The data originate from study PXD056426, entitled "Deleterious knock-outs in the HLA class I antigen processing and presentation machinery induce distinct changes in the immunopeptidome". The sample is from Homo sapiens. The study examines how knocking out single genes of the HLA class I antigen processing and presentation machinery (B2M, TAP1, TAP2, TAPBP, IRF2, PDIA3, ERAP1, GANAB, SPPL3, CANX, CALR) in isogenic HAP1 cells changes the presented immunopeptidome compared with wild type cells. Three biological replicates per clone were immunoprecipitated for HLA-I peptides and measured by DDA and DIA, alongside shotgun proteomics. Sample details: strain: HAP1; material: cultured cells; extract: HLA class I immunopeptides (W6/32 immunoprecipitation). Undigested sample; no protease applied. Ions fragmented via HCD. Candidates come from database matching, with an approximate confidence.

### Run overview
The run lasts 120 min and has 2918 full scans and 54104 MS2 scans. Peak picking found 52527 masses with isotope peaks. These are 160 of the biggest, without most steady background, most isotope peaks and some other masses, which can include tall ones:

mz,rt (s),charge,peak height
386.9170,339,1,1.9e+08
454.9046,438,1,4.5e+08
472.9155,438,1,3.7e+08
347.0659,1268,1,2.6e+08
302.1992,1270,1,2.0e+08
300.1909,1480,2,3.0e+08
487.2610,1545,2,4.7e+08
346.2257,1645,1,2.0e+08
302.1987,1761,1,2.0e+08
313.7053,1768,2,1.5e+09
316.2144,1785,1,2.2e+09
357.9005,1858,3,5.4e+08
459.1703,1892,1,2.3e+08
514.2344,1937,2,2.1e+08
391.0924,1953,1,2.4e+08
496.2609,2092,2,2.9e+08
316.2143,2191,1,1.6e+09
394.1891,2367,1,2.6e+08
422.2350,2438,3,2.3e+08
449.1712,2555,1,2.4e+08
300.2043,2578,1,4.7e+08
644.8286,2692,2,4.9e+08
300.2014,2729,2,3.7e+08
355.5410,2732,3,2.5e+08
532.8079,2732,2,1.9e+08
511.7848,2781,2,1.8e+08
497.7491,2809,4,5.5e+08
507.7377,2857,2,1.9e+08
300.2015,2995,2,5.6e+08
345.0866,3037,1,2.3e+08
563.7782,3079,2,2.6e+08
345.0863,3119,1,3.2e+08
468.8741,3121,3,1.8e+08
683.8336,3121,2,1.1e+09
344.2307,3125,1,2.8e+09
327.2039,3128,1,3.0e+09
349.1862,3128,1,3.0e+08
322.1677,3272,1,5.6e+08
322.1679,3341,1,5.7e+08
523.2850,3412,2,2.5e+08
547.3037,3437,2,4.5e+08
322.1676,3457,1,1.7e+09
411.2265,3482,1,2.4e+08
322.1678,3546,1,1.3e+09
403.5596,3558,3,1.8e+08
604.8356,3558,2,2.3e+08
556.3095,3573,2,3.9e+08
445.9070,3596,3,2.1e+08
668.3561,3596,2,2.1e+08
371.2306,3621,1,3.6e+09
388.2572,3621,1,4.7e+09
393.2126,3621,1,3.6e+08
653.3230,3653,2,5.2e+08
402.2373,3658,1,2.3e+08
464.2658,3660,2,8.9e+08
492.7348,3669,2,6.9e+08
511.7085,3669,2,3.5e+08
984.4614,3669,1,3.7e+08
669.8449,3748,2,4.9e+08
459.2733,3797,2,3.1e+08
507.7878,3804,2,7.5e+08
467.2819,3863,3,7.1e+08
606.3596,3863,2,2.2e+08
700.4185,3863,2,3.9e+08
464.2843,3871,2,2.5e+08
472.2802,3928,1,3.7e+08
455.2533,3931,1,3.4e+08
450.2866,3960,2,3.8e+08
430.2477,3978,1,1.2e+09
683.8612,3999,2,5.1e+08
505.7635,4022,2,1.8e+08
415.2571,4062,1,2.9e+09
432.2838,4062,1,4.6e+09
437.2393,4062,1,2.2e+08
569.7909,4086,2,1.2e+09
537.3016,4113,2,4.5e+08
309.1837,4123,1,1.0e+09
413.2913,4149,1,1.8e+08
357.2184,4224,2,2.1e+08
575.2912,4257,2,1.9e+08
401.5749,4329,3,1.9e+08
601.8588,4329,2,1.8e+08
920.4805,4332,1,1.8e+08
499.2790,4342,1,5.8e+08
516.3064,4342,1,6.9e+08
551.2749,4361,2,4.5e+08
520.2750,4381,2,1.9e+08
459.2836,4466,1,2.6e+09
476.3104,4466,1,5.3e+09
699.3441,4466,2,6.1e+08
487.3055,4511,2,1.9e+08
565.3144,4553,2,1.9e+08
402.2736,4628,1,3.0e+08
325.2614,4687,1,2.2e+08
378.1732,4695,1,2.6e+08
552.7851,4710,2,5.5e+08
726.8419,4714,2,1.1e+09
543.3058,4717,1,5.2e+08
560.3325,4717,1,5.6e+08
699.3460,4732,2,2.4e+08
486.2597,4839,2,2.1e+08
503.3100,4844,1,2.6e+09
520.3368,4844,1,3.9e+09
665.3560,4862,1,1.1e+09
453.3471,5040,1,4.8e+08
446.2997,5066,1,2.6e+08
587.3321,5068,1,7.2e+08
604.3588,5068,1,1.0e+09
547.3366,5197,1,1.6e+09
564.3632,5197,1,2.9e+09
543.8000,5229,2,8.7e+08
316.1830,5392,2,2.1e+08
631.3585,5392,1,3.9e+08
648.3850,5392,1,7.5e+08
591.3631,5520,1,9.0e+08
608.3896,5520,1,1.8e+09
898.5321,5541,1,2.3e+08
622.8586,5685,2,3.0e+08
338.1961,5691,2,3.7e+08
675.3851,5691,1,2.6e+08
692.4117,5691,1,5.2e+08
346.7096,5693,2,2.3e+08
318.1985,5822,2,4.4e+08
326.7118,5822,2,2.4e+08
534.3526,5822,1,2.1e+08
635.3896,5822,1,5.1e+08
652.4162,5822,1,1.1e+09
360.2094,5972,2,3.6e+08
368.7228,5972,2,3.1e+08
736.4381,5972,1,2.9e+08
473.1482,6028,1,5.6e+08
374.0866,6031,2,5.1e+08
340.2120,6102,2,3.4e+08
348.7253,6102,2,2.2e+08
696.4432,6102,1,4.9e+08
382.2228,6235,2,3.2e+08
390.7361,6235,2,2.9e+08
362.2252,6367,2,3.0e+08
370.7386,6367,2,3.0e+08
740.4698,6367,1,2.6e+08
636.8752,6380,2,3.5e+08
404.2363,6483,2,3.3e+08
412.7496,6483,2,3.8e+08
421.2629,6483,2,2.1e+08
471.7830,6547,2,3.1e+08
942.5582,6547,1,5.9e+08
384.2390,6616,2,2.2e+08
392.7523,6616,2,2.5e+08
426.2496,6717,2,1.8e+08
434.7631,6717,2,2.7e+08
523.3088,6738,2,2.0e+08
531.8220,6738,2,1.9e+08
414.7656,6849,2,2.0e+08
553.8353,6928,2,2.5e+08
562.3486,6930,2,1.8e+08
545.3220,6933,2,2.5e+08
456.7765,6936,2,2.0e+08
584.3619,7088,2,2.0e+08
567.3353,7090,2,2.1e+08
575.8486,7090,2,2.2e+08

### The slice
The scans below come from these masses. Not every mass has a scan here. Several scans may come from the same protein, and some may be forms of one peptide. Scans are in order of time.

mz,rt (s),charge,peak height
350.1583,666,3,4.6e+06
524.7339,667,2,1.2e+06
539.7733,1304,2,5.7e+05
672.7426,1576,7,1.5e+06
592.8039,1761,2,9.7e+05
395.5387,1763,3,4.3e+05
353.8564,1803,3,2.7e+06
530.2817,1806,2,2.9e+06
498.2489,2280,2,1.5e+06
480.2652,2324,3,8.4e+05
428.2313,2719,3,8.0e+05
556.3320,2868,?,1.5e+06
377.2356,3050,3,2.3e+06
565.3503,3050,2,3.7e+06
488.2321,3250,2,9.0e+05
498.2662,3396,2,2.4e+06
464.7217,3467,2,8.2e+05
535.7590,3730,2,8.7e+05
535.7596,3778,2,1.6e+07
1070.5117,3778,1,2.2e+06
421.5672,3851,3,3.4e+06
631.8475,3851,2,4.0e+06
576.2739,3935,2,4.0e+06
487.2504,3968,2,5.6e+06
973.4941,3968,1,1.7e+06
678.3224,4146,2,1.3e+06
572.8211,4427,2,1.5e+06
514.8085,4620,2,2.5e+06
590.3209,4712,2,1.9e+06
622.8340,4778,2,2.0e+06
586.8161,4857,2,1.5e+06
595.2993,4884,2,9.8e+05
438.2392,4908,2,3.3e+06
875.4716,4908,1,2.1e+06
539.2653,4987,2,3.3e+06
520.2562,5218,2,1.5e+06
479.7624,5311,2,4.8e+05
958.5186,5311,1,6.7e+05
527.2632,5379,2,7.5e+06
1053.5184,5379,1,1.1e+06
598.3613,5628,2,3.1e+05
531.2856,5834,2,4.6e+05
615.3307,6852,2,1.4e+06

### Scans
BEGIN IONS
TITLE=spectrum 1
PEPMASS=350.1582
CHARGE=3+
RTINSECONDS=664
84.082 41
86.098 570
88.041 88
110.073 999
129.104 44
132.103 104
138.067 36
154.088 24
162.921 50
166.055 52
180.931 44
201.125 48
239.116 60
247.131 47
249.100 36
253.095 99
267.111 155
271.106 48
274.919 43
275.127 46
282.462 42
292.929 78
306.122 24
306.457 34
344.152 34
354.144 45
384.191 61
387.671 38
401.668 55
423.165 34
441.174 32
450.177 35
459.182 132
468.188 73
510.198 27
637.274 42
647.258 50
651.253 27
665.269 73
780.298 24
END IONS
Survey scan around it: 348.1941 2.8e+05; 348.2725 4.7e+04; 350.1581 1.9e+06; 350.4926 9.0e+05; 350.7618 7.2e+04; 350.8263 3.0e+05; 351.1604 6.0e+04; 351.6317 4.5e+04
Annotated peaks: 132.103 (y1 +L); 247.131 (y2 +D); 384.191 (y3 +H); 267.111 (b2 +HE); 354.144 (b3 +S); 441.174 (b4 +S); 665.269 (b6 +SH); 401.668 (b7^2 +H); 459.182 (b8^2 +D); 249.100 (b2-H2O); 423.165 (b4-H2O); 510.198 (b5-H2O); 647.258 (b6-H2O); 450.177 (b8-H2O^2); 239.116 (a2); 637.274 (a6); 344.152 (prec-H2O^3); 253.095 (int HD); 275.127 (int HH); 86.098 (Imm-L/I); 88.041 (Imm-D); 110.073 (Imm-H)
First choice: HESSSHHDL
Posterior probability: 0.99
Source protein: Nuclear factor erythroid 2-related factor 3 (NFE2L3, Q9Y4A8)

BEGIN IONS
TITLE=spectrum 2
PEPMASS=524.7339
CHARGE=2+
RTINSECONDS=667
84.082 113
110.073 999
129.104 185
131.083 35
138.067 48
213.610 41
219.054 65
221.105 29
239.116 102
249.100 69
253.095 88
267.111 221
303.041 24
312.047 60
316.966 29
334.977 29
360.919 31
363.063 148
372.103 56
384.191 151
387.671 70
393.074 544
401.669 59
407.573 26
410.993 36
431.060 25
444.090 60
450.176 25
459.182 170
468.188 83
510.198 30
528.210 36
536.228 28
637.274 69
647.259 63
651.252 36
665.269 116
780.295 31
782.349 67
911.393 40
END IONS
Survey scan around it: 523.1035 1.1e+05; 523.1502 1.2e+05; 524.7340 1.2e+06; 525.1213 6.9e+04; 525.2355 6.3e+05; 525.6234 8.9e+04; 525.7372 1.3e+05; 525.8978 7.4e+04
Same neutral mass as scan 1, at another charge and at about the same time. Shared peaks include that scan's b2, b6, b7^2, b8^2 and y3.
Annotated peaks: 384.191 (y3 +HDL); 782.349 (y7); 911.393 (y8 +E); 267.111 (b2 +HE); 528.210 (b5 +SSS); 665.269 (b6 +H); 401.669 (b7^2 +H); 459.182 (b8^2 +D); 249.100 (b2-H2O); 510.198 (b5-H2O); 647.259 (b6-H2O); 450.176 (b8-H2O^2); 239.116 (a2); 637.274 (a6); 253.095 (int HD); 110.073 (Imm-H)
First choice: HESSSHHDL
Posterior probability: 0.99
Source protein: Nuclear factor erythroid 2-related factor 3 (NFE2L3, Q9Y4A8)

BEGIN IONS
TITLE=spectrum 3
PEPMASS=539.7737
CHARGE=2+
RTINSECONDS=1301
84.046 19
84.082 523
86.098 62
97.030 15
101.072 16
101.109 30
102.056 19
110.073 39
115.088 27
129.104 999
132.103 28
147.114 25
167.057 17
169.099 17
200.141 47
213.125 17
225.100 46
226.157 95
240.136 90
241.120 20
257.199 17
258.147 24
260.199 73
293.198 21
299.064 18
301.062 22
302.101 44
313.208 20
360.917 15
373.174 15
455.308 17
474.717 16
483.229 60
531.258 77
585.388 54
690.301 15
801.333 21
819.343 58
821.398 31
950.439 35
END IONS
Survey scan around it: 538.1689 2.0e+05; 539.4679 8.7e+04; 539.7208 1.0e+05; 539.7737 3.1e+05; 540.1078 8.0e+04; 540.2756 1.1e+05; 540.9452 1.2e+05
Annotated peaks: 132.103 (y1 +L); 260.199 (y2 +K); 821.398 (y7); 950.439 (y8 +E); 258.147 (b2 +KE); 373.174 (b3 +D); 690.301 (b6 +EST); 819.343 (b7 +E); 240.136 (b2-H2O); 241.120 (b2-NH3); 801.333 (b7-H2O); 101.109 (a1); 531.258 (prec-NH3^2); 84.046 (Imm-E-H2O); 84.082 (Imm-K-NH3); 86.098 (Imm-L/I); 102.056 (Imm-E)
First choice: KEDESTEKL
Posterior probability: 0.99
Source protein: E3 ubiquitin-protein ligase RAD18 (RAD18, Q9NS91)

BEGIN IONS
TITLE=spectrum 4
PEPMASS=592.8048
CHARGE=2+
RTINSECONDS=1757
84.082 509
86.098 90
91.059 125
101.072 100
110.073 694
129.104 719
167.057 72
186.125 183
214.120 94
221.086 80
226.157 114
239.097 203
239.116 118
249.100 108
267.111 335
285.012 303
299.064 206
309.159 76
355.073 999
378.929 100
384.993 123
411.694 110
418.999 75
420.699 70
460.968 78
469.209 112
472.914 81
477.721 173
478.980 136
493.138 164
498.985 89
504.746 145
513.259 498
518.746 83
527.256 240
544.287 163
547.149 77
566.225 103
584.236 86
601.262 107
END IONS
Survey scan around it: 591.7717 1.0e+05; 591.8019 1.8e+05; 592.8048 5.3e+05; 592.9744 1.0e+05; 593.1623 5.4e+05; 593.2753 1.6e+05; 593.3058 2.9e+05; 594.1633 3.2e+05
Annotated peaks: 267.111 (b2 +HE); 584.236 (b5 +DTT); 420.699 (b7^2 +KQ); 477.721 (b8^2 +N); 527.256 (b9^2 +V); 249.100 (b2-H2O); 566.225 (b5-H2O); 411.694 (b7-H2O^2); 469.209 (b8-NH3^2); 518.746 (b9-NH3^2); 239.116 (a2); 84.082 (Imm-K-NH3); 86.098 (Imm-L/I); 101.072 (Imm-Q); 110.073 (Imm-H)
First choice: HEDTTKQNVL
Posterior probability: 0.99
Source protein: TBC1 domain family member 8 (TBC1D8, O95759)

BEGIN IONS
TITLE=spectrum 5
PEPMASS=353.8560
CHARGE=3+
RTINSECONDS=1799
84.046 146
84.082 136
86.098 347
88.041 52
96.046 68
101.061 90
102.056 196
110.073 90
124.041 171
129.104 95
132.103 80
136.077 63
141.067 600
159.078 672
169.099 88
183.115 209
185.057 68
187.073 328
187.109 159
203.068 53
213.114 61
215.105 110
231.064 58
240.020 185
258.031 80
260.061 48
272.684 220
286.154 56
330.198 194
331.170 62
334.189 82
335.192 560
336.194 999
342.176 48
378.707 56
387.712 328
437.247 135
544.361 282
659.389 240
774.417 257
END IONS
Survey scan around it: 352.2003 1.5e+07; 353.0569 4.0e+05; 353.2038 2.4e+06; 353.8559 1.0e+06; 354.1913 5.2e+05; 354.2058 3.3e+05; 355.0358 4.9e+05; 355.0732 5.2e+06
Annotated peaks: 132.103 (y1 +L); 544.361 (y5); 272.684 (y5^2); 659.389 (y6 +D); 330.198 (y6^2); 774.417 (y7 +D); 387.712 (y7^2); 437.247 (y8^2 +V); 187.073 (b2 +GE); 378.707 (y7-H2O^2); 159.078 (a2); 187.109 (int VD-CO); 203.068 (int DD-CO); 215.105 (int VD); 231.064 (int DD); 84.046 (Imm-E-H2O); 84.082 (Imm-K-NH3); 86.098 (Imm-L/I); 88.041 (Imm-D); 102.056 (Imm-E)
First choice: GEVDDGARKL
Posterior probability: 0.99
Source protein: Methionine aminopeptidase 1 (METAP1, P53582)

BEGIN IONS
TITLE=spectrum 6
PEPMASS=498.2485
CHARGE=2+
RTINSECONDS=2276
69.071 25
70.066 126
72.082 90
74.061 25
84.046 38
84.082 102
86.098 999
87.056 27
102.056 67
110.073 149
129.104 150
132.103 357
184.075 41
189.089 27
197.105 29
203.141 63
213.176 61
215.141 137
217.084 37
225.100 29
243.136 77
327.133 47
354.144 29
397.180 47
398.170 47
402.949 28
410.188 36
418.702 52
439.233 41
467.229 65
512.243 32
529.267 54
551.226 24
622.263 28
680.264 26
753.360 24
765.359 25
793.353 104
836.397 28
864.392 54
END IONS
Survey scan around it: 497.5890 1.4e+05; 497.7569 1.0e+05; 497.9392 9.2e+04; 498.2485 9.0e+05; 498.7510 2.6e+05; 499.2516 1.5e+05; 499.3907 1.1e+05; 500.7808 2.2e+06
Annotated peaks: 132.103 (y1 +L); 203.141 (y2 +A); 529.267 (y5 +PDN); 753.360 (y7 +SH); 243.136 (b2 +IE); 467.229 (b4 +SH); 793.353 (b7 +PDN); 397.180 (b7^2); 864.392 (b8 +A); 512.243 (y5-NH3); 215.141 (a2); 439.233 (a4); 765.359 (a7); 836.397 (a8); 189.089 (int ES-CO); 197.105 (int SH-CO); 217.084 (int ES); 225.100 (int SH); 327.133 (int PDN); 354.144 (int ESH); 398.170 (int PDNA); 70.066 (Imm-P); 84.046 (Imm-E-H2O); 86.098 (Imm-L/I); 87.056 (Imm-N); 102.056 (Imm-E); 110.073 (Imm-H)
First choice: IESHPDNAL
Posterior probability: 0.99
Source protein: NEDD8-activating enzyme E1 regulatory subunit (NAE1, Q13564)

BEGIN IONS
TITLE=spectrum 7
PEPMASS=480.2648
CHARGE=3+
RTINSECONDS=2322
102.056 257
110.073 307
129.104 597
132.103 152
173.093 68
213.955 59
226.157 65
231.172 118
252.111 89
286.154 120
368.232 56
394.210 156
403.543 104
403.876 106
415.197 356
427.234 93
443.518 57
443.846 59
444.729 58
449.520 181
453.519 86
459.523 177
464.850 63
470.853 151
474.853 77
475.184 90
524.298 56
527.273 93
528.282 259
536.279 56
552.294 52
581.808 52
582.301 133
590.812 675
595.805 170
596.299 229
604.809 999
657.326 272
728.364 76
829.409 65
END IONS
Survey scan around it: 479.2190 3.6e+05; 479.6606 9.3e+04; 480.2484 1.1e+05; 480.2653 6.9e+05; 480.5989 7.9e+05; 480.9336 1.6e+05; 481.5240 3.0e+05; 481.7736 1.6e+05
Annotated peaks: 132.103 (y1 +L); 231.172 (y2 +V); 368.232 (y3 +H); 286.154 (b2 +RE); 415.197 (b3 +E); 528.282 (b4 +I); 657.326 (b5 +E); 728.364 (b6 +A); 829.409 (b7 +T); 536.279 (b9^2 +KN); 604.809 (b10^2 +H); 527.273 (b9-H2O^2); 595.805 (b10-H2O^2); 596.299 (b10-NH3^2); 173.093 (int AT); 252.111 (int NH); 102.056 (Imm-E); 110.073 (Imm-H)
First choice: REEIEATKNHVL
Posterior probability: 0.99
Source protein: Large ribosomal subunit protein mL37 (MRPL37, Q9BZE1)

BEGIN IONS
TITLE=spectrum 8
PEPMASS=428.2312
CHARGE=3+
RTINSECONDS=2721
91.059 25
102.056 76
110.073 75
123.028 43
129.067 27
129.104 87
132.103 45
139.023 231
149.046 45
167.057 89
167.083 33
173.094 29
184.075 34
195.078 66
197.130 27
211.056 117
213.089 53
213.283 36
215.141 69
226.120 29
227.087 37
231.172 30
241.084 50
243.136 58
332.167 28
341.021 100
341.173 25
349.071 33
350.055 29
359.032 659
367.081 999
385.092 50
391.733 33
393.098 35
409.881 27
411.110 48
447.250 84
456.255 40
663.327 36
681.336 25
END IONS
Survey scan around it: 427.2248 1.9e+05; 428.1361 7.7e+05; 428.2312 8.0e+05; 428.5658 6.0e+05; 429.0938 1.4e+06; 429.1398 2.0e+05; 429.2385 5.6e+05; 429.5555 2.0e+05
Annotated peaks: 132.103 (y1 +L); 231.172 (y2 +V); 391.733 (y7^2); 456.255 (y8^2 +E); 447.250 (y8-H2O^2); 241.084 (b2-H2O); 102.056 (a1); 110.073 (Imm-H)
First choice: EEIEATKNHVL
Posterior probability: 0.90
Source protein: Large ribosomal subunit protein mL37 (MRPL37, Q9BZE1)

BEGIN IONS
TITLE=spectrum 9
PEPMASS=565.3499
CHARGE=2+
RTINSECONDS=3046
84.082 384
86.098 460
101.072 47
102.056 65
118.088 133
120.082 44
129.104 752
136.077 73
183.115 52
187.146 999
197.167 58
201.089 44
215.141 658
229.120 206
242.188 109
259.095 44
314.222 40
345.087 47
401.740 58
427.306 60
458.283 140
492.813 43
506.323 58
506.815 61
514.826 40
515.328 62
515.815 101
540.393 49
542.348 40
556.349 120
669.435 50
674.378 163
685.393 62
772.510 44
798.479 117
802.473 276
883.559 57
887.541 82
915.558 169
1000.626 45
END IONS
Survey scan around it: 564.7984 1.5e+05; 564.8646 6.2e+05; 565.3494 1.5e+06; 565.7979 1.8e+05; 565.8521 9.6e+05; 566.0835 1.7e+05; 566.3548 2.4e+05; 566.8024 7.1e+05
Annotated peaks: 118.088 (y1 +V); 674.378 (y6); 802.473 (y7 +K); 401.740 (y7^2); 915.558 (y8 +I); 458.283 (y8^2); 514.826 (y9^2 +L); 215.141 (b2 +TL); 506.815 (b9^2); 229.120 (y2-H2O); 187.146 (a2); 556.349 (prec-H2O^2); 242.188 (int IK); 259.095 (int EE); 314.222 (int KGK); 427.306 (int IKGK); 84.082 (Imm-K-NH3); 86.098 (Imm-L/I); 102.056 (Imm-E)
First choice: TLIKGKIEEV
Posterior probability: 0.99
Source protein: Protein arginine N-methyltransferase 3 (PRMT3, O60678)

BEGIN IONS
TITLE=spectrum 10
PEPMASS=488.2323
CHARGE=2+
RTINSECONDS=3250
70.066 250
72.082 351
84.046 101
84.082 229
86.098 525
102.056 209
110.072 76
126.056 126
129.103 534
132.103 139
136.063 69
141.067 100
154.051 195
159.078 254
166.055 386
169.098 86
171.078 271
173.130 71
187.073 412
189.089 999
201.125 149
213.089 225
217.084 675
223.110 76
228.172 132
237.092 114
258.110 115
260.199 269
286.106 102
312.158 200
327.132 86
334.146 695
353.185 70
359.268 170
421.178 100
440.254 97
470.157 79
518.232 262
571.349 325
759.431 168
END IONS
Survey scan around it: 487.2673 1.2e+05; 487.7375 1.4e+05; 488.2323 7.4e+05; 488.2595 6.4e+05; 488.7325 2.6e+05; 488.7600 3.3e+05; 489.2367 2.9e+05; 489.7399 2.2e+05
Annotated peaks: 166.055 (y1 +M[Oxidation]); 237.092 (y2 +A); 334.146 (y3 +P); 421.178 (y4 +S); 518.232 (y5 +P); 187.073 (b2 +GE); 258.110 (b3 +A); 327.132 (b4-H2O); 159.078 (a2); 353.185 (int PSPA); 70.066 (Imm-P); 84.046 (Imm-E-H2O); 86.098 (Imm-L/I); 102.056 (Imm-E)
First choice: GEASLPSPAM[Oxidation]
Posterior probability: 0.99
Source protein: Putative monooxygenase p33MONOX (KIAA1191, Q96A73)

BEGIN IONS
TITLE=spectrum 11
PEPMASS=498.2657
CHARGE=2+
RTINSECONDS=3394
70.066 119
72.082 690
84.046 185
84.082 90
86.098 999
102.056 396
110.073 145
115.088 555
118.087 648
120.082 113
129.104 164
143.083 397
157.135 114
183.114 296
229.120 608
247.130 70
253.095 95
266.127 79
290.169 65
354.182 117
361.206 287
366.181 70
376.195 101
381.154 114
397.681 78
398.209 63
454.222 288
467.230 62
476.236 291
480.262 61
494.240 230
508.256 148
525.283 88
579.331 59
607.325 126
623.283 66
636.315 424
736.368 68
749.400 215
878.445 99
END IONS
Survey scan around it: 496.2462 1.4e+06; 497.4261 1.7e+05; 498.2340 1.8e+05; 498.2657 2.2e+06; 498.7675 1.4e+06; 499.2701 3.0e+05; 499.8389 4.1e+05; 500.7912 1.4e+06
Annotated peaks: 118.087 (y1 +V); 247.130 (y2 +E); 143.083 (b2 +AA); 508.256 (b5 +IDH); 636.315 (b6 +Q); 749.400 (b7 +I); 878.445 (b8 +E); 229.120 (y2-H2O); 607.325 (y5-H2O); 115.088 (a2); 480.262 (a5); 253.095 (int DH); 266.127 (int HQ); 366.181 (int IDH); 381.154 (int DHQ); 494.240 (int IDHQ); 72.082 (Imm-V); 84.046 (Imm-E-H2O); 86.098 (Imm-L/I); 102.056 (Imm-E); 110.073 (Imm-H)
First choice: AAIDHQIEV
Posterior probability: 0.99
Source protein: DmX-like protein 1 (DMXL1, Q9Y485)

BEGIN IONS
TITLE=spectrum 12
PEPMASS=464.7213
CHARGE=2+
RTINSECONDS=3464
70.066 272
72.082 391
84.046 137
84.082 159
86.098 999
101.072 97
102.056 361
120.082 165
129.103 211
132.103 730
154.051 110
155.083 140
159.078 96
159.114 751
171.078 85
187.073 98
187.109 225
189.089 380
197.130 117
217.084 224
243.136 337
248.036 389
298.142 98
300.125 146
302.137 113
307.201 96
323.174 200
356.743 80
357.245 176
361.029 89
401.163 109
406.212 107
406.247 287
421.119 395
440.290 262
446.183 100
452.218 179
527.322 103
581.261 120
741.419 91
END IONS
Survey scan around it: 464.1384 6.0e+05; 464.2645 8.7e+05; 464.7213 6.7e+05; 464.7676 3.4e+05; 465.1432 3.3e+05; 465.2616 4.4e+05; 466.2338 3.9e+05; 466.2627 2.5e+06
Annotated peaks: 132.103 (y1 +L); 217.084 (b2 +SE); 243.136 (y2-H2O); 189.089 (a2); 298.142 (int PAE); 323.174 (int PGPA); 452.218 (int PGPAE); 581.261 (int PGPAEE); 70.066 (Imm-P); 84.046 (Imm-E-H2O); 86.098 (Imm-L/I); 102.056 (Imm-E)
First choice: SEPGPAEEL
Posterior probability: 0.90
Source protein: ATP-dependent RNA helicase DHX8 (DHX8, Q14562)

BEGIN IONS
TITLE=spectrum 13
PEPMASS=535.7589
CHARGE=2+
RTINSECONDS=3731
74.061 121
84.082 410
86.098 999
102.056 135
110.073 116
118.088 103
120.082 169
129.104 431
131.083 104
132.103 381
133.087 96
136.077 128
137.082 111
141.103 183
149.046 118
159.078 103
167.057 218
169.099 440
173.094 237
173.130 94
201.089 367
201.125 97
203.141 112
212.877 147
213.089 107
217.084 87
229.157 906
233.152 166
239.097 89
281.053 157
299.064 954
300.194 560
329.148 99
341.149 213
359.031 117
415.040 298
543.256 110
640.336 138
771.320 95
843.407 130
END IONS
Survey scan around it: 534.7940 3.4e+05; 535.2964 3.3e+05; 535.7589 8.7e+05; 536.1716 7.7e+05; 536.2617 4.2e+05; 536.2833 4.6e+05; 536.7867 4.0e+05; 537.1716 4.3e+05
Annotated peaks: 132.103 (y1 +L); 203.141 (y2 +A); 300.194 (y3 +P); 640.336 (y7); 201.089 (b2 +AE); 771.320 (b8); 173.094 (a2); 341.149 (int PDGA); 74.061 (Imm-T); 86.098 (Imm-L/I); 102.056 (Imm-E)
First choice: AEETPDGAPAL
Posterior probability: 0.99
Source protein: cAMP-dependent protein kinase catalytic subunit PRKX (PRKX, P51817)

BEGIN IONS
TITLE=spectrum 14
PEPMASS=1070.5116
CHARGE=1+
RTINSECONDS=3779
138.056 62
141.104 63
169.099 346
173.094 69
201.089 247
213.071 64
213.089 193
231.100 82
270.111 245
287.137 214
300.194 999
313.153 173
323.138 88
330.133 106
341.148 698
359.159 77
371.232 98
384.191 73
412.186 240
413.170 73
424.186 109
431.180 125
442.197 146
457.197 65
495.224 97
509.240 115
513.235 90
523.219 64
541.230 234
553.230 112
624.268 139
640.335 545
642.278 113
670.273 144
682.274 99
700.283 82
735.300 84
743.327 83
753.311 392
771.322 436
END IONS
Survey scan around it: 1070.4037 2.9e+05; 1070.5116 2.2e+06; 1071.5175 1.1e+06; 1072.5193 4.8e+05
Same neutral mass as scan 13, in a different charge state. Shared peaks include scan 13's b2, b8, y3 and y7.
Annotated peaks: 300.194 (y3 +PAL); 371.232 (y4 +A); 640.335 (y7 +PDG); 201.089 (b2 +AE); 330.133 (b3 +E); 431.180 (b4 +T); 700.283 (b7 +PDG); 771.322 (b8 +A); 682.274 (b7-H2O); 753.311 (b8-H2O); 173.094 (a2); 743.327 (a8); 141.104 (int AP-CO); 169.099 (int AP); 213.089 (int PD); 231.100 (int ET); 270.111 (int PDG); 341.148 (int PDGA); 457.197 (int EETP); 509.240 (int PDGAPA)
First choice: AEETPDGAPAL
Posterior probability: 0.99
Source protein: cAMP-dependent protein kinase catalytic subunit PRKX (PRKX, P51817)

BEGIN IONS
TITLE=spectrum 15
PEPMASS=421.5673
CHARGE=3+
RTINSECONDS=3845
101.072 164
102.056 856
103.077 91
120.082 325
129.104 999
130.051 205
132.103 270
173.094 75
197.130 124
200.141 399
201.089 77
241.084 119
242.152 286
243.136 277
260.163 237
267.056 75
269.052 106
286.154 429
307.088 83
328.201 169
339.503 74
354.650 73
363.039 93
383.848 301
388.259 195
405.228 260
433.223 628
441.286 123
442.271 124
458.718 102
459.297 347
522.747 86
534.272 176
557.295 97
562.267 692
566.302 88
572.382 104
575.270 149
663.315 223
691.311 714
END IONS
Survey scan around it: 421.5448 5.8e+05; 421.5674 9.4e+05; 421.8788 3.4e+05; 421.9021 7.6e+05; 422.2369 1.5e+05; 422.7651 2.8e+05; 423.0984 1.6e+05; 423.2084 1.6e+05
Annotated peaks: 132.103 (y1 +L); 260.163 (y2 +Q); 388.259 (y3 +K); 459.297 (y4 +A); 572.382 (y5 +L); 286.154 (b2 +RE); 433.223 (b3 +F); 562.267 (b4 +E); 691.311 (b5 +E); 566.302 (b9^2); 242.152 (y2-H2O); 243.136 (y2-NH3); 441.286 (y4-H2O); 442.271 (y4-NH3); 557.295 (b9-H2O^2); 405.228 (a3); 534.272 (a4); 663.315 (a5); 200.141 (int AK); 328.201 (int AKQ); 101.072 (Imm-Q); 102.056 (Imm-E); 120.082 (Imm-F)
First choice: REFEELAKQL
Posterior probability: 0.99
Source protein: G-protein coupled receptor-associated sorting protein 2 (GPRASP2, Q96D09)

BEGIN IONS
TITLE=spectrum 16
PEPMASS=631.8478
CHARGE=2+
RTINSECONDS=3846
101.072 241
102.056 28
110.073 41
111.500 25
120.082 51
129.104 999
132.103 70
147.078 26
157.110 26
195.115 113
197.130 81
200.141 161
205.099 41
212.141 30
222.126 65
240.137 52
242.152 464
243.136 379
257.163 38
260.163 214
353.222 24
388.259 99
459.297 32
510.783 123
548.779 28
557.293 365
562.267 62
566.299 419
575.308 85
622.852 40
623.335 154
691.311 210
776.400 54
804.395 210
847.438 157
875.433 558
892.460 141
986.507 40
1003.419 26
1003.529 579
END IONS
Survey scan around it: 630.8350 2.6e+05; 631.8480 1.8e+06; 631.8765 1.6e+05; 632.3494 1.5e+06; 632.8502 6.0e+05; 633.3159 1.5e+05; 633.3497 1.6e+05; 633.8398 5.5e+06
Same neutral mass as scan 15, at another charge and at about the same time. Recurring here: scan 15's b4, b5, b9^2, y1, y2, y3 and y4.
Annotated peaks: 132.103 (y1 +L); 260.163 (y2 +Q); 388.259 (y3 +K); 459.297 (y4 +A); 562.267 (b4); 691.311 (b5 +E); 804.395 (b6 +L); 875.433 (b7 +A); 1003.529 (b8 +K); 566.299 (b9^2 +Q); 242.152 (y2-H2O); 243.136 (y2-NH3); 986.507 (b8-NH3); 557.293 (b9-H2O^2); 776.400 (a6); 847.438 (a7); 623.335 (prec-NH3^2); 200.141 (int AK); 257.163 (int KQ); 101.072 (Imm-Q); 102.056 (Imm-E); 120.082 (Imm-F)
First choice: REFEELAKQL
Posterior probability: 0.99
Source protein: G-protein coupled receptor-associated sorting protein 2 (GPRASP2, Q96D09)

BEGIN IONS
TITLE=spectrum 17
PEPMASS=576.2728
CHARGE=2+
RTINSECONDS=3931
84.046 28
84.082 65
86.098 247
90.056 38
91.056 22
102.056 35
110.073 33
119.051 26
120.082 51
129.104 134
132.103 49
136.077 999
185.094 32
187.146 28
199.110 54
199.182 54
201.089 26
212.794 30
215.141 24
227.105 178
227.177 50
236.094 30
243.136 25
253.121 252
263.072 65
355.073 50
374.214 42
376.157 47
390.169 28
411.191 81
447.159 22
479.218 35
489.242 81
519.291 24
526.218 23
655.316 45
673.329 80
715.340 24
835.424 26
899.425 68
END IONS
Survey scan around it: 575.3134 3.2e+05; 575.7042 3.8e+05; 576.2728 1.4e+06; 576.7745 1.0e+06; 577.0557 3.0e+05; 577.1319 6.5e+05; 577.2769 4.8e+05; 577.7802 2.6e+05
Annotated peaks: 90.056 (y1 +A); 253.121 (y2 +Y); 479.218 (y4 +PE); 227.177 (b2 +IL); 374.214 (b3 +M[Oxidation]); 489.242 (b4 +D); 673.329 (b6 +PS); 899.425 (b8 +PE); 655.316 (b6-H2O); 835.424 (b8-CH4SO); 199.182 (a2); 185.094 (int PS); 199.110 (int PE-CO); 227.105 (int PE); 263.072 (int M[Oxidation]D); 376.157 (int LM[Oxidation]D); 390.169 (int PEY); 411.191 (int PSPE); 447.159 (int M[Oxidation]DPS); 84.046 (Imm-E-H2O); 86.098 (Imm-L/I); 102.056 (Imm-E); 136.077 (Imm-Y)
First choice: ILM[Oxidation]DPSPEYA
Posterior probability: 0.99
Source protein: DNA (cytosine-5)-methyltransferase 1 (DNMT1, P26358)

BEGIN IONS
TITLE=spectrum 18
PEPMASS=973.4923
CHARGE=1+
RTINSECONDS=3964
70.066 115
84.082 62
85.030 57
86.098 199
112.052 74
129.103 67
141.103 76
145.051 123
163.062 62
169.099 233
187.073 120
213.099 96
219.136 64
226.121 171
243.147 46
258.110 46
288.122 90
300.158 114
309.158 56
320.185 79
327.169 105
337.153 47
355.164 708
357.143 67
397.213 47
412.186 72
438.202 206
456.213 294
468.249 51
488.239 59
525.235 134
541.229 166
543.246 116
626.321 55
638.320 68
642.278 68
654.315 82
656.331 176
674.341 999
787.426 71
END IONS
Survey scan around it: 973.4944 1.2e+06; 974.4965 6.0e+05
Annotated peaks: 219.136 (y2 +SL); 320.185 (y3 +T); 674.341 (y7); 787.426 (y8 +I); 187.073 (b2 +GE); 300.158 (b3 +I); 397.213 (b4 +P); 468.249 (b5 +A); 654.315 (b7 +GE); 488.239 (y5-H2O); 656.331 (y7-H2O); 626.321 (a7); 226.121 (int PAG); 258.110 (int AGE); 288.122 (int GET); 355.164 (int PAGE); 456.213 (int PAGET); 543.246 (int PAGETS); 70.066 (Imm-P); 86.098 (Imm-L/I)
First choice: GEIPAGETSL
Posterior probability: 0.99
Source protein: Oncostatin-M-specific receptor subunit beta (OSMR, Q99650)

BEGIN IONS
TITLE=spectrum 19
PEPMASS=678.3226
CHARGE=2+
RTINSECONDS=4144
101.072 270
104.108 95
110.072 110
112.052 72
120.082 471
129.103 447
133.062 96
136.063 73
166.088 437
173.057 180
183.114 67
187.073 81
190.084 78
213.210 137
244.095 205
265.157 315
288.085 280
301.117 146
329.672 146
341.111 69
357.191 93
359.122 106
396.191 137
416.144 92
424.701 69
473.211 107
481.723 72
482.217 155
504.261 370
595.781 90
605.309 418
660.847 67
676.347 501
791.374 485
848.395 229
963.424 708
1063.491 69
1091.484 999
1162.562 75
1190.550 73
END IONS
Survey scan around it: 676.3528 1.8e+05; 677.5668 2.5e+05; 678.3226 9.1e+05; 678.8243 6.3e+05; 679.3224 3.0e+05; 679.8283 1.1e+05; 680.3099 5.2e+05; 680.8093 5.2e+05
Annotated peaks: 166.088 (y1 +F); 265.157 (y2 +V); 357.191 (b3 +REA); 504.261 (b4 +F); 605.309 (b5 +T); 676.347 (b6 +A); 791.374 (b7 +D); 396.191 (b7^2); 848.395 (b8 +G); 424.701 (b8^2); 963.424 (b9 +D); 482.217 (b9^2); 1091.484 (b10 +Q); 1190.550 (b11 +V); 595.781 (b11^2); 329.672 (b6-H2O^2); 473.211 (b9-H2O^2); 1063.491 (a10); 1162.562 (a11); 173.057 (int DG); 187.073 (int AD); 244.095 (int DQ); 288.085 (int DGD); 301.117 (int GDQ); 359.122 (int ADGD); 416.144 (int DGDQ); 101.072 (Imm-Q); 120.082 (Imm-F)
First choice: REAFTADGDQVF
Posterior probability: 0.99
Source protein: Structural maintenance of chromosomes protein 6 (SMC6, Q96SB8)

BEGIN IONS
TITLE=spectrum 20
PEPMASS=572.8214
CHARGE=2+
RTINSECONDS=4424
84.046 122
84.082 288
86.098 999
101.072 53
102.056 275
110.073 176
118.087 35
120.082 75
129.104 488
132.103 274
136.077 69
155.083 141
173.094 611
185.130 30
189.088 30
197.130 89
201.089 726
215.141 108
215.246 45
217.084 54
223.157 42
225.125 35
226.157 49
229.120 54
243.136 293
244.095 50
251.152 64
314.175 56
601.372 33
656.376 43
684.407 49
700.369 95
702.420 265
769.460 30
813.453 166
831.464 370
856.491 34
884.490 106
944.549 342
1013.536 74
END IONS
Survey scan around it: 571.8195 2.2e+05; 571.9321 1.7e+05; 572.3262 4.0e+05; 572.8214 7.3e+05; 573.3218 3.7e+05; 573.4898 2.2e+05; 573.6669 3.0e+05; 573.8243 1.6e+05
Annotated peaks: 132.103 (y1 +L); 601.372 (y5); 702.420 (y6 +T); 831.464 (y7 +E); 944.549 (y8 +I); 201.089 (b2 +AE); 314.175 (b3 +I); 700.369 (b6 +ETR); 813.453 (b7 +I); 884.490 (b8 +A); 1013.536 (b9 +E); 243.136 (y2-H2O); 684.407 (y6-H2O); 173.094 (a2); 856.491 (a8); 185.130 (int IA); 84.046 (Imm-E-H2O); 86.098 (Imm-L/I); 102.056 (Imm-E)
First choice: AEIETRIAEL
Posterior probability: 0.99
Source protein: Helicase SRCAP (SRCAP, Q6ZRS2)

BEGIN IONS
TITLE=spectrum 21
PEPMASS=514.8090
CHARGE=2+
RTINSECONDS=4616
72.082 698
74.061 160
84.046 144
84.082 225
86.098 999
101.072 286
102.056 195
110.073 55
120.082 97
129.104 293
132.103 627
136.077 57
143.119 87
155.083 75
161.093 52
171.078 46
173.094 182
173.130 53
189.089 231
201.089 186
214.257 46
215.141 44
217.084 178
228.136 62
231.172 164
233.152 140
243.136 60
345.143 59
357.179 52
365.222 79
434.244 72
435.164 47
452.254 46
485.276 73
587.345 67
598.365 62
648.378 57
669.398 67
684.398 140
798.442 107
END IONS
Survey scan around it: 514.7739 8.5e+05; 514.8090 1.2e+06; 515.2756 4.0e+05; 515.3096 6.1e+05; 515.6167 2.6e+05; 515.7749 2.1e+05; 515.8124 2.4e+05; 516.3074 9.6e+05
Annotated peaks: 132.103 (y1 +L); 231.172 (y2 +V); 587.345 (y5 +NLE); 201.089 (b2 +AE); 669.398 (b6); 798.442 (b7 +E); 173.094 (a2); 215.141 (int EL-CO); 228.136 (int NL); 243.136 (int EL); 357.179 (int NLE); 485.276 (int ELKN); 72.082 (Imm-V); 84.046 (Imm-E-H2O); 84.082 (Imm-K-NH3); 86.098 (Imm-L/I); 102.056 (Imm-E)
First choice: AELKNLEVL
Posterior probability: 0.98
Source protein: Ras suppressor protein 1 (RSU1, Q15404)

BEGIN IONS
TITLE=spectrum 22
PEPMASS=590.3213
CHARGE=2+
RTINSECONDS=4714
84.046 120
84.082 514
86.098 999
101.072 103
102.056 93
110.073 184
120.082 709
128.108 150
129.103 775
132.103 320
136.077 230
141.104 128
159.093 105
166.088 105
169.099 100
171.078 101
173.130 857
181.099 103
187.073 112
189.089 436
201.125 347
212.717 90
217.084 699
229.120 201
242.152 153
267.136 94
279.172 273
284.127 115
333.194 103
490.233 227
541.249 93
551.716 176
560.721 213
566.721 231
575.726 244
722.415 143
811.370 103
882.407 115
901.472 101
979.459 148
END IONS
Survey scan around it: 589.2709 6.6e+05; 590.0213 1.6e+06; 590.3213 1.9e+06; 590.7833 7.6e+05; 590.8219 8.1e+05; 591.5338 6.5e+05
Annotated peaks: 132.103 (y1 +L); 279.172 (y2 +F); 722.415 (y6); 217.084 (b2 +SE); 901.472 (b8); 189.089 (a2); 84.046 (Imm-E-H2O); 84.082 (Imm-K-NH3); 86.098 (Imm-L/I); 101.072 (Imm-Q); 102.056 (Imm-E); 120.082 (Imm-F)
First choice: SELQSKVEFL
Posterior probability: 0.90
Source protein: Protein KIBRA (WWC1, Q8IX03)

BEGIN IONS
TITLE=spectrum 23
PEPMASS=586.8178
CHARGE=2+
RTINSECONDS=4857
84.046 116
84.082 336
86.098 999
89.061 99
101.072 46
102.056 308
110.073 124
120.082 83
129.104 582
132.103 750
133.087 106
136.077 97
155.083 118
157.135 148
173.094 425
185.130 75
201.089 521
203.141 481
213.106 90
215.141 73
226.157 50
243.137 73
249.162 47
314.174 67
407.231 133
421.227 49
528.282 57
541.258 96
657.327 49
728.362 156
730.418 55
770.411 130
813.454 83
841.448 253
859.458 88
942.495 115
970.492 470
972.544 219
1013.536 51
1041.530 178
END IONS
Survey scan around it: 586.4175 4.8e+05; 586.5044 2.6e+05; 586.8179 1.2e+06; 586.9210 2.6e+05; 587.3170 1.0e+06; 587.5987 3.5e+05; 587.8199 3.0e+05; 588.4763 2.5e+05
Annotated peaks: 132.103 (y1 +L); 203.141 (y2 +A); 730.418 (y6); 859.458 (y7 +E); 972.544 (y8 +L); 201.089 (b2 +AE); 314.174 (b3 +L); 728.362 (b6 +ERE); 841.448 (b7 +L); 421.227 (b7^2); 970.492 (b8 +E); 1041.530 (b9 +A); 185.130 (y2-H2O); 173.094 (a2); 813.454 (a7); 942.495 (a8); 1013.536 (a9); 215.141 (int EL-CO); 243.137 (int EL); 528.282 (int ELER); 84.046 (Imm-E-H2O); 86.098 (Imm-L/I); 102.056 (Imm-E)
First choice: AELERELEAL
Posterior probability: 0.99
Source protein: Nestin (NES, P48681)

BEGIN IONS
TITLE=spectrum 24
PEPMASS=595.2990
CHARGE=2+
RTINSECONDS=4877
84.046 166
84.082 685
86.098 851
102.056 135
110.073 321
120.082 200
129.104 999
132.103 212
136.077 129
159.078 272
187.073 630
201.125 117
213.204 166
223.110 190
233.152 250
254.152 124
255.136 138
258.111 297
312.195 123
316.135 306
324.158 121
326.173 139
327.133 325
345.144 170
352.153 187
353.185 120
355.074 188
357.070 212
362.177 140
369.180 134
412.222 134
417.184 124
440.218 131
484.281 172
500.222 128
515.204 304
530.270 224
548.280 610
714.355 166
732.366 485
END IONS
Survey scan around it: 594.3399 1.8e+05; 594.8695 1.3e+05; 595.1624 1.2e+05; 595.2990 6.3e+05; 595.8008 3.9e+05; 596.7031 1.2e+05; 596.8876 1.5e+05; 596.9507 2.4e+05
Compared with scan 10, the neutral mass is about 214.13 Da heavier. The peaks in common include that scan's b2 and b3. Moved by the same mass: scan 10's y3 to 548.280 (y5 here), y5 to 732.366 (y7 here).
Annotated peaks: 132.103 (y1 +L); 233.152 (y2 +T); 548.280 (y5 +PAM[Oxidation]); 732.366 (y7 +PS); 187.073 (b2 +GE); 258.111 (b3 +A); 345.144 (b4 +S); 362.177 (y3-H2O); 484.281 (y5-CH4SO); 530.270 (y5-H2O); 714.355 (y7-H2O); 327.133 (b4-H2O); 440.218 (b5-H2O); 159.078 (a2); 201.125 (int SL); 316.135 (int PAM[Oxidation]); 353.185 (int PSPA); 417.184 (int PAM[Oxidation]T); 500.222 (int PSPAM[Oxidation]); 84.046 (Imm-E-H2O); 86.098 (Imm-L/I); 102.056 (Imm-E)
First choice: GEASLPSPAM[Oxidation]TL
Posterior probability: 0.99
Source protein: Putative monooxygenase p33MONOX (KIAA1191, Q96A73)

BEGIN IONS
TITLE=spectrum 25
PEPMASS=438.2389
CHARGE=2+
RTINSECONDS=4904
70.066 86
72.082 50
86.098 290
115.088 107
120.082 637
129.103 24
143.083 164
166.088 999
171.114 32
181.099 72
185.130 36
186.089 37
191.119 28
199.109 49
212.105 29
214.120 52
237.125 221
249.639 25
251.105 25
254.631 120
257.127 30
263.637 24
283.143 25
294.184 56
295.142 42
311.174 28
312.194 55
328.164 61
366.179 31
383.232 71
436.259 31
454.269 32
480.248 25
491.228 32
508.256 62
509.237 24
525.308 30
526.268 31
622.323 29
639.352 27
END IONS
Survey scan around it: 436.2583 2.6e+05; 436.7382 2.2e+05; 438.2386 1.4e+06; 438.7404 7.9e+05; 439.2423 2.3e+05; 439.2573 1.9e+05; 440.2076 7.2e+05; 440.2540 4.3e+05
Annotated peaks: 166.088 (y1 +F); 237.125 (y2 +A); 143.083 (b2 +AA); 214.120 (b3 +A); 328.164 (b4 +N); 526.268 (b6 +PT); 639.352 (b7 +L); 508.256 (b6-H2O); 509.237 (b6-NH3); 622.323 (b7-NH3); 115.088 (a2); 171.114 (int PT-CO); 181.099 (int PT-H2O); 185.130 (int LA); 186.089 (int AN); 199.109 (int PT); 212.105 (int NP); 257.127 (int AAN); 283.143 (int ANP); 294.184 (int PTL-H2O); 312.194 (int PTL); 383.232 (int PTLA); 70.066 (Imm-P); 86.098 (Imm-L/I); 120.082 (Imm-F)
First choice: AAANPTLAF
Posterior probability: 0.99
Source protein: Pumilio homolog 2 (PUM2, Q8TB72)

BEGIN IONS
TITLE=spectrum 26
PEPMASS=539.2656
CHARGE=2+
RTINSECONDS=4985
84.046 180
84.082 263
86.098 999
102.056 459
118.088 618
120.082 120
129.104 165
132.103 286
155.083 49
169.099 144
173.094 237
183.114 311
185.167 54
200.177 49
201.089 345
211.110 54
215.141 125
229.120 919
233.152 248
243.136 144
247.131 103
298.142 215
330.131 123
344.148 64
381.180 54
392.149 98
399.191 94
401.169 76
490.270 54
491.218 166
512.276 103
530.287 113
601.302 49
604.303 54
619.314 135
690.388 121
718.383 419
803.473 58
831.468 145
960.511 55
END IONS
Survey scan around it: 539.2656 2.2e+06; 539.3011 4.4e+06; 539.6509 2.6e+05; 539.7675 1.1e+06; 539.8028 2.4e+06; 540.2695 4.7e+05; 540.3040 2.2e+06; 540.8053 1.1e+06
Annotated peaks: 132.103 (y1 +L); 233.152 (y2 +T); 530.287 (y5 +PAE); 201.089 (b2 +AE); 330.131 (b3 +E); 401.169 (b4 +A); 215.141 (y2-H2O); 512.276 (y5-H2O); 173.094 (a2); 298.142 (int PAE); 399.191 (int PAET); 84.046 (Imm-E-H2O); 86.098 (Imm-L/I); 102.056 (Imm-E); 120.082 (Imm-F)
First choice: AEEAFPAETL
Posterior probability: 0.99
Source protein: Nestin (NES, P48681)
Probably mixed in: KVFDEVIEV/2 at m/z 539.30, with 118.088 (y1); 247.131 (y2); 490.270 (b4); 619.314 (b5); 718.383 (b6); 831.468 (b7); 960.511 (b8)

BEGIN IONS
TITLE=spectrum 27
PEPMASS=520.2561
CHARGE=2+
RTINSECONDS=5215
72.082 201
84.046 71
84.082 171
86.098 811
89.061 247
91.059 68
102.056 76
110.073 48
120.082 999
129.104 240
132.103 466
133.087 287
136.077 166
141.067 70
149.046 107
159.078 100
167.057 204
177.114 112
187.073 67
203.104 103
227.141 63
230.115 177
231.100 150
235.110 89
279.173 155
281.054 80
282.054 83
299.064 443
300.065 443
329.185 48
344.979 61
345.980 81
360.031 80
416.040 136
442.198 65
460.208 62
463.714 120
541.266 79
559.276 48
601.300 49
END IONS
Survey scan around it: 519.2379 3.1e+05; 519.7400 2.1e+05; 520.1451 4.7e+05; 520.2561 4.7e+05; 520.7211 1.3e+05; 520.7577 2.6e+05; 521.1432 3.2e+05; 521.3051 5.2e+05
Annotated peaks: 132.103 (y1 +L); 279.173 (y2 +F); 231.100 (b2 +TE); 460.208 (b4 +TQ); 559.276 (b5 +V); 442.198 (b4-H2O); 541.266 (b5-H2O); 203.104 (a2); 230.115 (int TQ); 329.185 (int TQV); 72.082 (Imm-V); 84.046 (Imm-E-H2O); 86.098 (Imm-L/I); 102.056 (Imm-E); 120.082 (Imm-F)
First choice: TETQVSDFL
Posterior probability: 0.99
Source protein: Midnolin (MIDN, Q504T8)

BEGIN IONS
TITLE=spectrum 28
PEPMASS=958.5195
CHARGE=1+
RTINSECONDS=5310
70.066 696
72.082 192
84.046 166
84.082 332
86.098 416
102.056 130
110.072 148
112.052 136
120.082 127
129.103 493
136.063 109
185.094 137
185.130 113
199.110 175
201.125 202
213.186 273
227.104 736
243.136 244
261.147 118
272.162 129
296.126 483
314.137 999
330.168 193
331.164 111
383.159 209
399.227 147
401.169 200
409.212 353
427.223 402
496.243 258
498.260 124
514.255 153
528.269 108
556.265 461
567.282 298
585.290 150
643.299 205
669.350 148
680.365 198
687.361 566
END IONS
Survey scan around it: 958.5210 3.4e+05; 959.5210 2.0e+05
Annotated peaks: 261.147 (y2 +EL); 687.361 (y6); 185.130 (b2 +LA); 272.162 (b3 +S); 498.260 (b5 +PE); 585.290 (b6 +S); 243.136 (y2-H2O); 669.350 (y6-H2O); 567.282 (b6-H2O); 680.365 (b7-H2O); 296.126 (int SPE-H2O); 314.137 (int SPE); 330.168 (int ESL); 401.169 (int SPES); 427.223 (int PESL); 556.265 (int PESLE); 70.066 (Imm-P); 84.046 (Imm-E-H2O); 86.098 (Imm-L/I); 102.056 (Imm-E)
First choice: LASPESLEL
Posterior probability: 0.99
Source protein: Helicase SRCAP (SRCAP, Q6ZRS2)

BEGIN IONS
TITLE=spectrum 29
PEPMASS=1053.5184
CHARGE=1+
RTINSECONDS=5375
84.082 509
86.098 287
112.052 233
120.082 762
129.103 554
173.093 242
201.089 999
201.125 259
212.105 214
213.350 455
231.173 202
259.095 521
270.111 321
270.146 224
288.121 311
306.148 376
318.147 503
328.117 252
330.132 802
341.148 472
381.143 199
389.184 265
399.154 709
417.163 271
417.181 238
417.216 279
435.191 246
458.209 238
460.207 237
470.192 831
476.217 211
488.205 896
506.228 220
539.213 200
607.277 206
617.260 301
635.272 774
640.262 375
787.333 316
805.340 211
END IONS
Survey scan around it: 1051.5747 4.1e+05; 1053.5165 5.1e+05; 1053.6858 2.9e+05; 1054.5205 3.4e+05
Annotated peaks: 231.173 (y2 +VL); 201.089 (b2 +AE); 330.132 (b3 +E); 417.163 (b4 +S); 488.205 (b5 +A); 635.272 (b6 +F); 470.192 (b5-H2O); 617.260 (b6-H2O); 805.340 (b8-H2O); 173.093 (a2); 460.207 (a5); 607.277 (a6); 201.125 (int TV); 259.095 (int EE); 270.111 (int ESA-H2O); 288.121 (int ESA); 306.148 (int SAF); 435.191 (int ESAF); 86.098 (Imm-L/I); 120.082 (Imm-F)
First choice: AEESAFSTVL
Posterior probability: 0.99
Source protein: DmX-like protein 1 (DMXL1, Q9Y485)

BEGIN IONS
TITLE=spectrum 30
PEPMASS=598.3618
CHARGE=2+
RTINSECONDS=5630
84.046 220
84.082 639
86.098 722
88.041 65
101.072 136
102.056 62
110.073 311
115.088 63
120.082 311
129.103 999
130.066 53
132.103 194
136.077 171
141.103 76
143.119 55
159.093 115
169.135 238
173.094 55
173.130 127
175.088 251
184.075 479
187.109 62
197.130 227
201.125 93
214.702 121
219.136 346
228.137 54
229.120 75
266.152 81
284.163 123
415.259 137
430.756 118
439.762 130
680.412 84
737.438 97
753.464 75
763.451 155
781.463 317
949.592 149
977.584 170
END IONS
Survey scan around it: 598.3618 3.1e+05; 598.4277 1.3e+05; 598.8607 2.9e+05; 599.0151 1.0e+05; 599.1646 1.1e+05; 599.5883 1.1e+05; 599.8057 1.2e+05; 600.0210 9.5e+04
Annotated peaks: 132.103 (y1 +L); 219.136 (y2 +S); 415.259 (y4 +PV); 680.412 (b6); 781.463 (b7 +T); 439.762 (b8^2 +P); 977.584 (b9 +V); 201.125 (y2-H2O); 763.451 (b7-H2O); 430.756 (b8-H2O^2); 173.094 (a2); 753.464 (a7); 949.592 (a9); 266.152 (int PVS-H2O); 284.163 (int PVS); 84.046 (Imm-E-H2O); 86.098 (Imm-L/I); 102.056 (Imm-E)
First choice: AERLPLTPVSL
Posterior probability: 0.98
Source protein: Oncostatin-M-specific receptor subunit beta (OSMR, Q99650)

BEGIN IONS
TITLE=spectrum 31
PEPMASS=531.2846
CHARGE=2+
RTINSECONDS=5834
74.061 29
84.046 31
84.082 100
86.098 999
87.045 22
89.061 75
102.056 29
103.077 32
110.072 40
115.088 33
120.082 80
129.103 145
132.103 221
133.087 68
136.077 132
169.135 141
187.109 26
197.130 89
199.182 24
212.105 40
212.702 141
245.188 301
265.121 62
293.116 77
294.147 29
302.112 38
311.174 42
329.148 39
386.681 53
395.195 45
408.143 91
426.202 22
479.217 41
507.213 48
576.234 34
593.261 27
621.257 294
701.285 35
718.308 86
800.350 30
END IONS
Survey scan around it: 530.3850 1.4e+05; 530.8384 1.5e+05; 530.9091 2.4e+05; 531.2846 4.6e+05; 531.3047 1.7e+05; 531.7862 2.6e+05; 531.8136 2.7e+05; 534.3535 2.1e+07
Annotated peaks: 132.103 (y1 +L); 245.188 (y2 +L); 293.116 (b2 +YE); 408.143 (b3 +D); 507.213 (b4 +V); 621.257 (b5 +N); 718.308 (b6 +P); 701.285 (b6-NH3); 800.350 (b7-NH3); 265.121 (a2); 479.217 (a4); 593.261 (a5); 169.135 (int PV-CO); 197.130 (int PV); 212.105 (int NP); 311.174 (int VNP); 329.148 (int DVN); 426.202 (int DVNP); 84.046 (Imm-E-H2O); 86.098 (Imm-L/I); 102.056 (Imm-E); 136.077 (Imm-Y)
First choice: YEDVNPVLL
Posterior probability: 0.99
Source protein: Multiple inositol polyphosphate phosphatase 1 (MINPP1, Q9UNW1)

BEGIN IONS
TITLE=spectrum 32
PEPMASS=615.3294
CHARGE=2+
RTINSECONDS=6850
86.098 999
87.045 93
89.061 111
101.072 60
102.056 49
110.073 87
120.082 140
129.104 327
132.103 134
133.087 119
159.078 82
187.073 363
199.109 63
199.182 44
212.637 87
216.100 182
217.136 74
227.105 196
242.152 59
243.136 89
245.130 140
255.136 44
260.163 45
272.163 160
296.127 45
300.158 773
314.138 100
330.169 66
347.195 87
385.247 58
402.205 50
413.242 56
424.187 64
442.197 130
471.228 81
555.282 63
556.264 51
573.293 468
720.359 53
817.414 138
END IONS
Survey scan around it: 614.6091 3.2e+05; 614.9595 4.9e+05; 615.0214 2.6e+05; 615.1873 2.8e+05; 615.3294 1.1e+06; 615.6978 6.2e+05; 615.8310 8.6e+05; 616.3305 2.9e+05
Annotated peaks: 132.103 (y1 +L); 260.163 (y2 +Q); 347.195 (y3 +S); 573.293 (y5 +PE); 720.359 (y6 +F); 817.414 (y7 +P); 187.073 (b2 +GE); 300.158 (b3 +I); 413.242 (b4 +L); 242.152 (y2-H2O); 243.136 (y2-NH3); 330.169 (y3-NH3); 555.282 (y5-H2O); 556.264 (y5-NH3); 159.078 (a2); 272.163 (a3); 385.247 (a4); 199.109 (int PE-CO); 216.100 (int SQ); 217.136 (int PF-CO); 227.105 (int PE); 245.130 (int PF); 296.127 (int PES-H2O); 314.138 (int PES); 442.197 (int PESQ); 471.228 (int PFPE); 86.098 (Imm-L/I); 101.072 (Imm-Q); 102.056 (Imm-E); 120.082 (Imm-F)
First choice: GEILPFPESQL
Posterior probability: 0.99
Source protein: Schlafen family member 11 (SLFN11, Q7Z7L1)

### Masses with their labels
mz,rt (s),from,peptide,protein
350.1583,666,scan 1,HESSSHHDL,NFE2L3
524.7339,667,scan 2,HESSSHHDL,NFE2L3
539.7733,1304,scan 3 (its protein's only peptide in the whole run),KEDESTEKL,RAD18 (rests on one peptide)
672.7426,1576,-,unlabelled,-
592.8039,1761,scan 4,HEDTTKQNVL,TBC1D8
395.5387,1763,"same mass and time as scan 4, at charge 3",HEDTTKQNVL,TBC1D8
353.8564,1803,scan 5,GEVDDGARKL,METAP1
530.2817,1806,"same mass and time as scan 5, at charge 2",GEVDDGARKL,METAP1
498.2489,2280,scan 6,IESHPDNAL,NAE1
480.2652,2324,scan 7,REEIEATKNHVL,MRPL37
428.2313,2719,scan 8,EEIEATKNHVL,MRPL37
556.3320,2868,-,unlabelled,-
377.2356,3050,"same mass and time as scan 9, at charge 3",TLIKGKIEEV,PRMT3
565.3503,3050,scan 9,TLIKGKIEEV,PRMT3
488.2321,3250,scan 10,GEASLPSPAM[Oxidation],KIAA1191
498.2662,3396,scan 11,AAIDHQIEV,DMXL1
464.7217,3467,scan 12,SEPGPAEEL,DHX8
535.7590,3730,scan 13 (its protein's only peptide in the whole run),AEETPDGAPAL,PRKX (rests on one peptide)
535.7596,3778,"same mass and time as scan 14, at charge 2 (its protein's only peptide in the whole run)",AEETPDGAPAL,PRKX (rests on one peptide)
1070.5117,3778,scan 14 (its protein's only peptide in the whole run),AEETPDGAPAL,PRKX (rests on one peptide)
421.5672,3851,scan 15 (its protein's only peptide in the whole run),REFEELAKQL,GPRASP2 (rests on one peptide)
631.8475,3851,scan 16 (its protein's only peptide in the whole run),REFEELAKQL,GPRASP2 (rests on one peptide)
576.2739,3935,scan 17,ILM[Oxidation]DPSPEYA,DNMT1
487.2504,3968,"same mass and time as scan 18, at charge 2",GEIPAGETSL,OSMR
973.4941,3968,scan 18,GEIPAGETSL,OSMR
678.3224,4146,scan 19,REAFTADGDQVF,SMC6
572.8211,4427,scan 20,AEIETRIAEL,SRCAP
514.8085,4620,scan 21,AELKNLEVL,RSU1
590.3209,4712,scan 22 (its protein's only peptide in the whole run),SELQSKVEFL,WWC1 (rests on one peptide)
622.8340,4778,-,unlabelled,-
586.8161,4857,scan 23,AELERELEAL,NES
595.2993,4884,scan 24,GEASLPSPAM[Oxidation]TL,KIAA1191
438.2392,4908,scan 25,AAANPTLAF,PUM2
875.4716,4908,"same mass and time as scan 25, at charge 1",AAANPTLAF,PUM2
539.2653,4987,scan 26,AEEAFPAETL,NES
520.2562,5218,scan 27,TETQVSDFL,MIDN
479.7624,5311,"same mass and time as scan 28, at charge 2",LASPESLEL,SRCAP
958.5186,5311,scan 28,LASPESLEL,SRCAP
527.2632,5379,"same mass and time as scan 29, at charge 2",AEESAFSTVL,DMXL1
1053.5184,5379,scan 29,AEESAFSTVL,DMXL1
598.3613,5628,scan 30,AERLPLTPVSL,OSMR
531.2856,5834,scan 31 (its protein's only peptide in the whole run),YEDVNPVLL,MINPP1 (rests on one peptide)
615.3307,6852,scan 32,GEILPFPESQL,SLFN11

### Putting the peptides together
- Scans 7 and 8: 2 peptides of Large ribosomal subunit protein mL37 (MRPL37, Q9BZE1). These scans cover residues 242-253 of its 423 residues.
- Scans 10 and 24: 2 peptides of Putative monooxygenase p33MONOX (KIAA1191, Q96A73). These scans cover residues 73-84 of its 305 residues.
- Scans 11 and 29: 2 peptides of DmX-like protein 1 (DMXL1, Q9Y485). These scans cover residues 473-481 and 616-625 of its 3027 residues.
- Scans 18 and 30: 2 peptides of Oncostatin-M-specific receptor subunit beta (OSMR, Q99650). These scans cover residues 27-37 and 906-915 of its 979 residues.
- Scans 20 and 28: 2 peptides of Helicase SRCAP (SRCAP, Q6ZRS2). These scans cover residues 104-113 and 2558-2566 of its 3230 residues.
- Scans 23 and 26: 2 peptides of Nestin (NES, P48681). These scans cover residues 131-140 and 1183-1192 of its 1621 residues.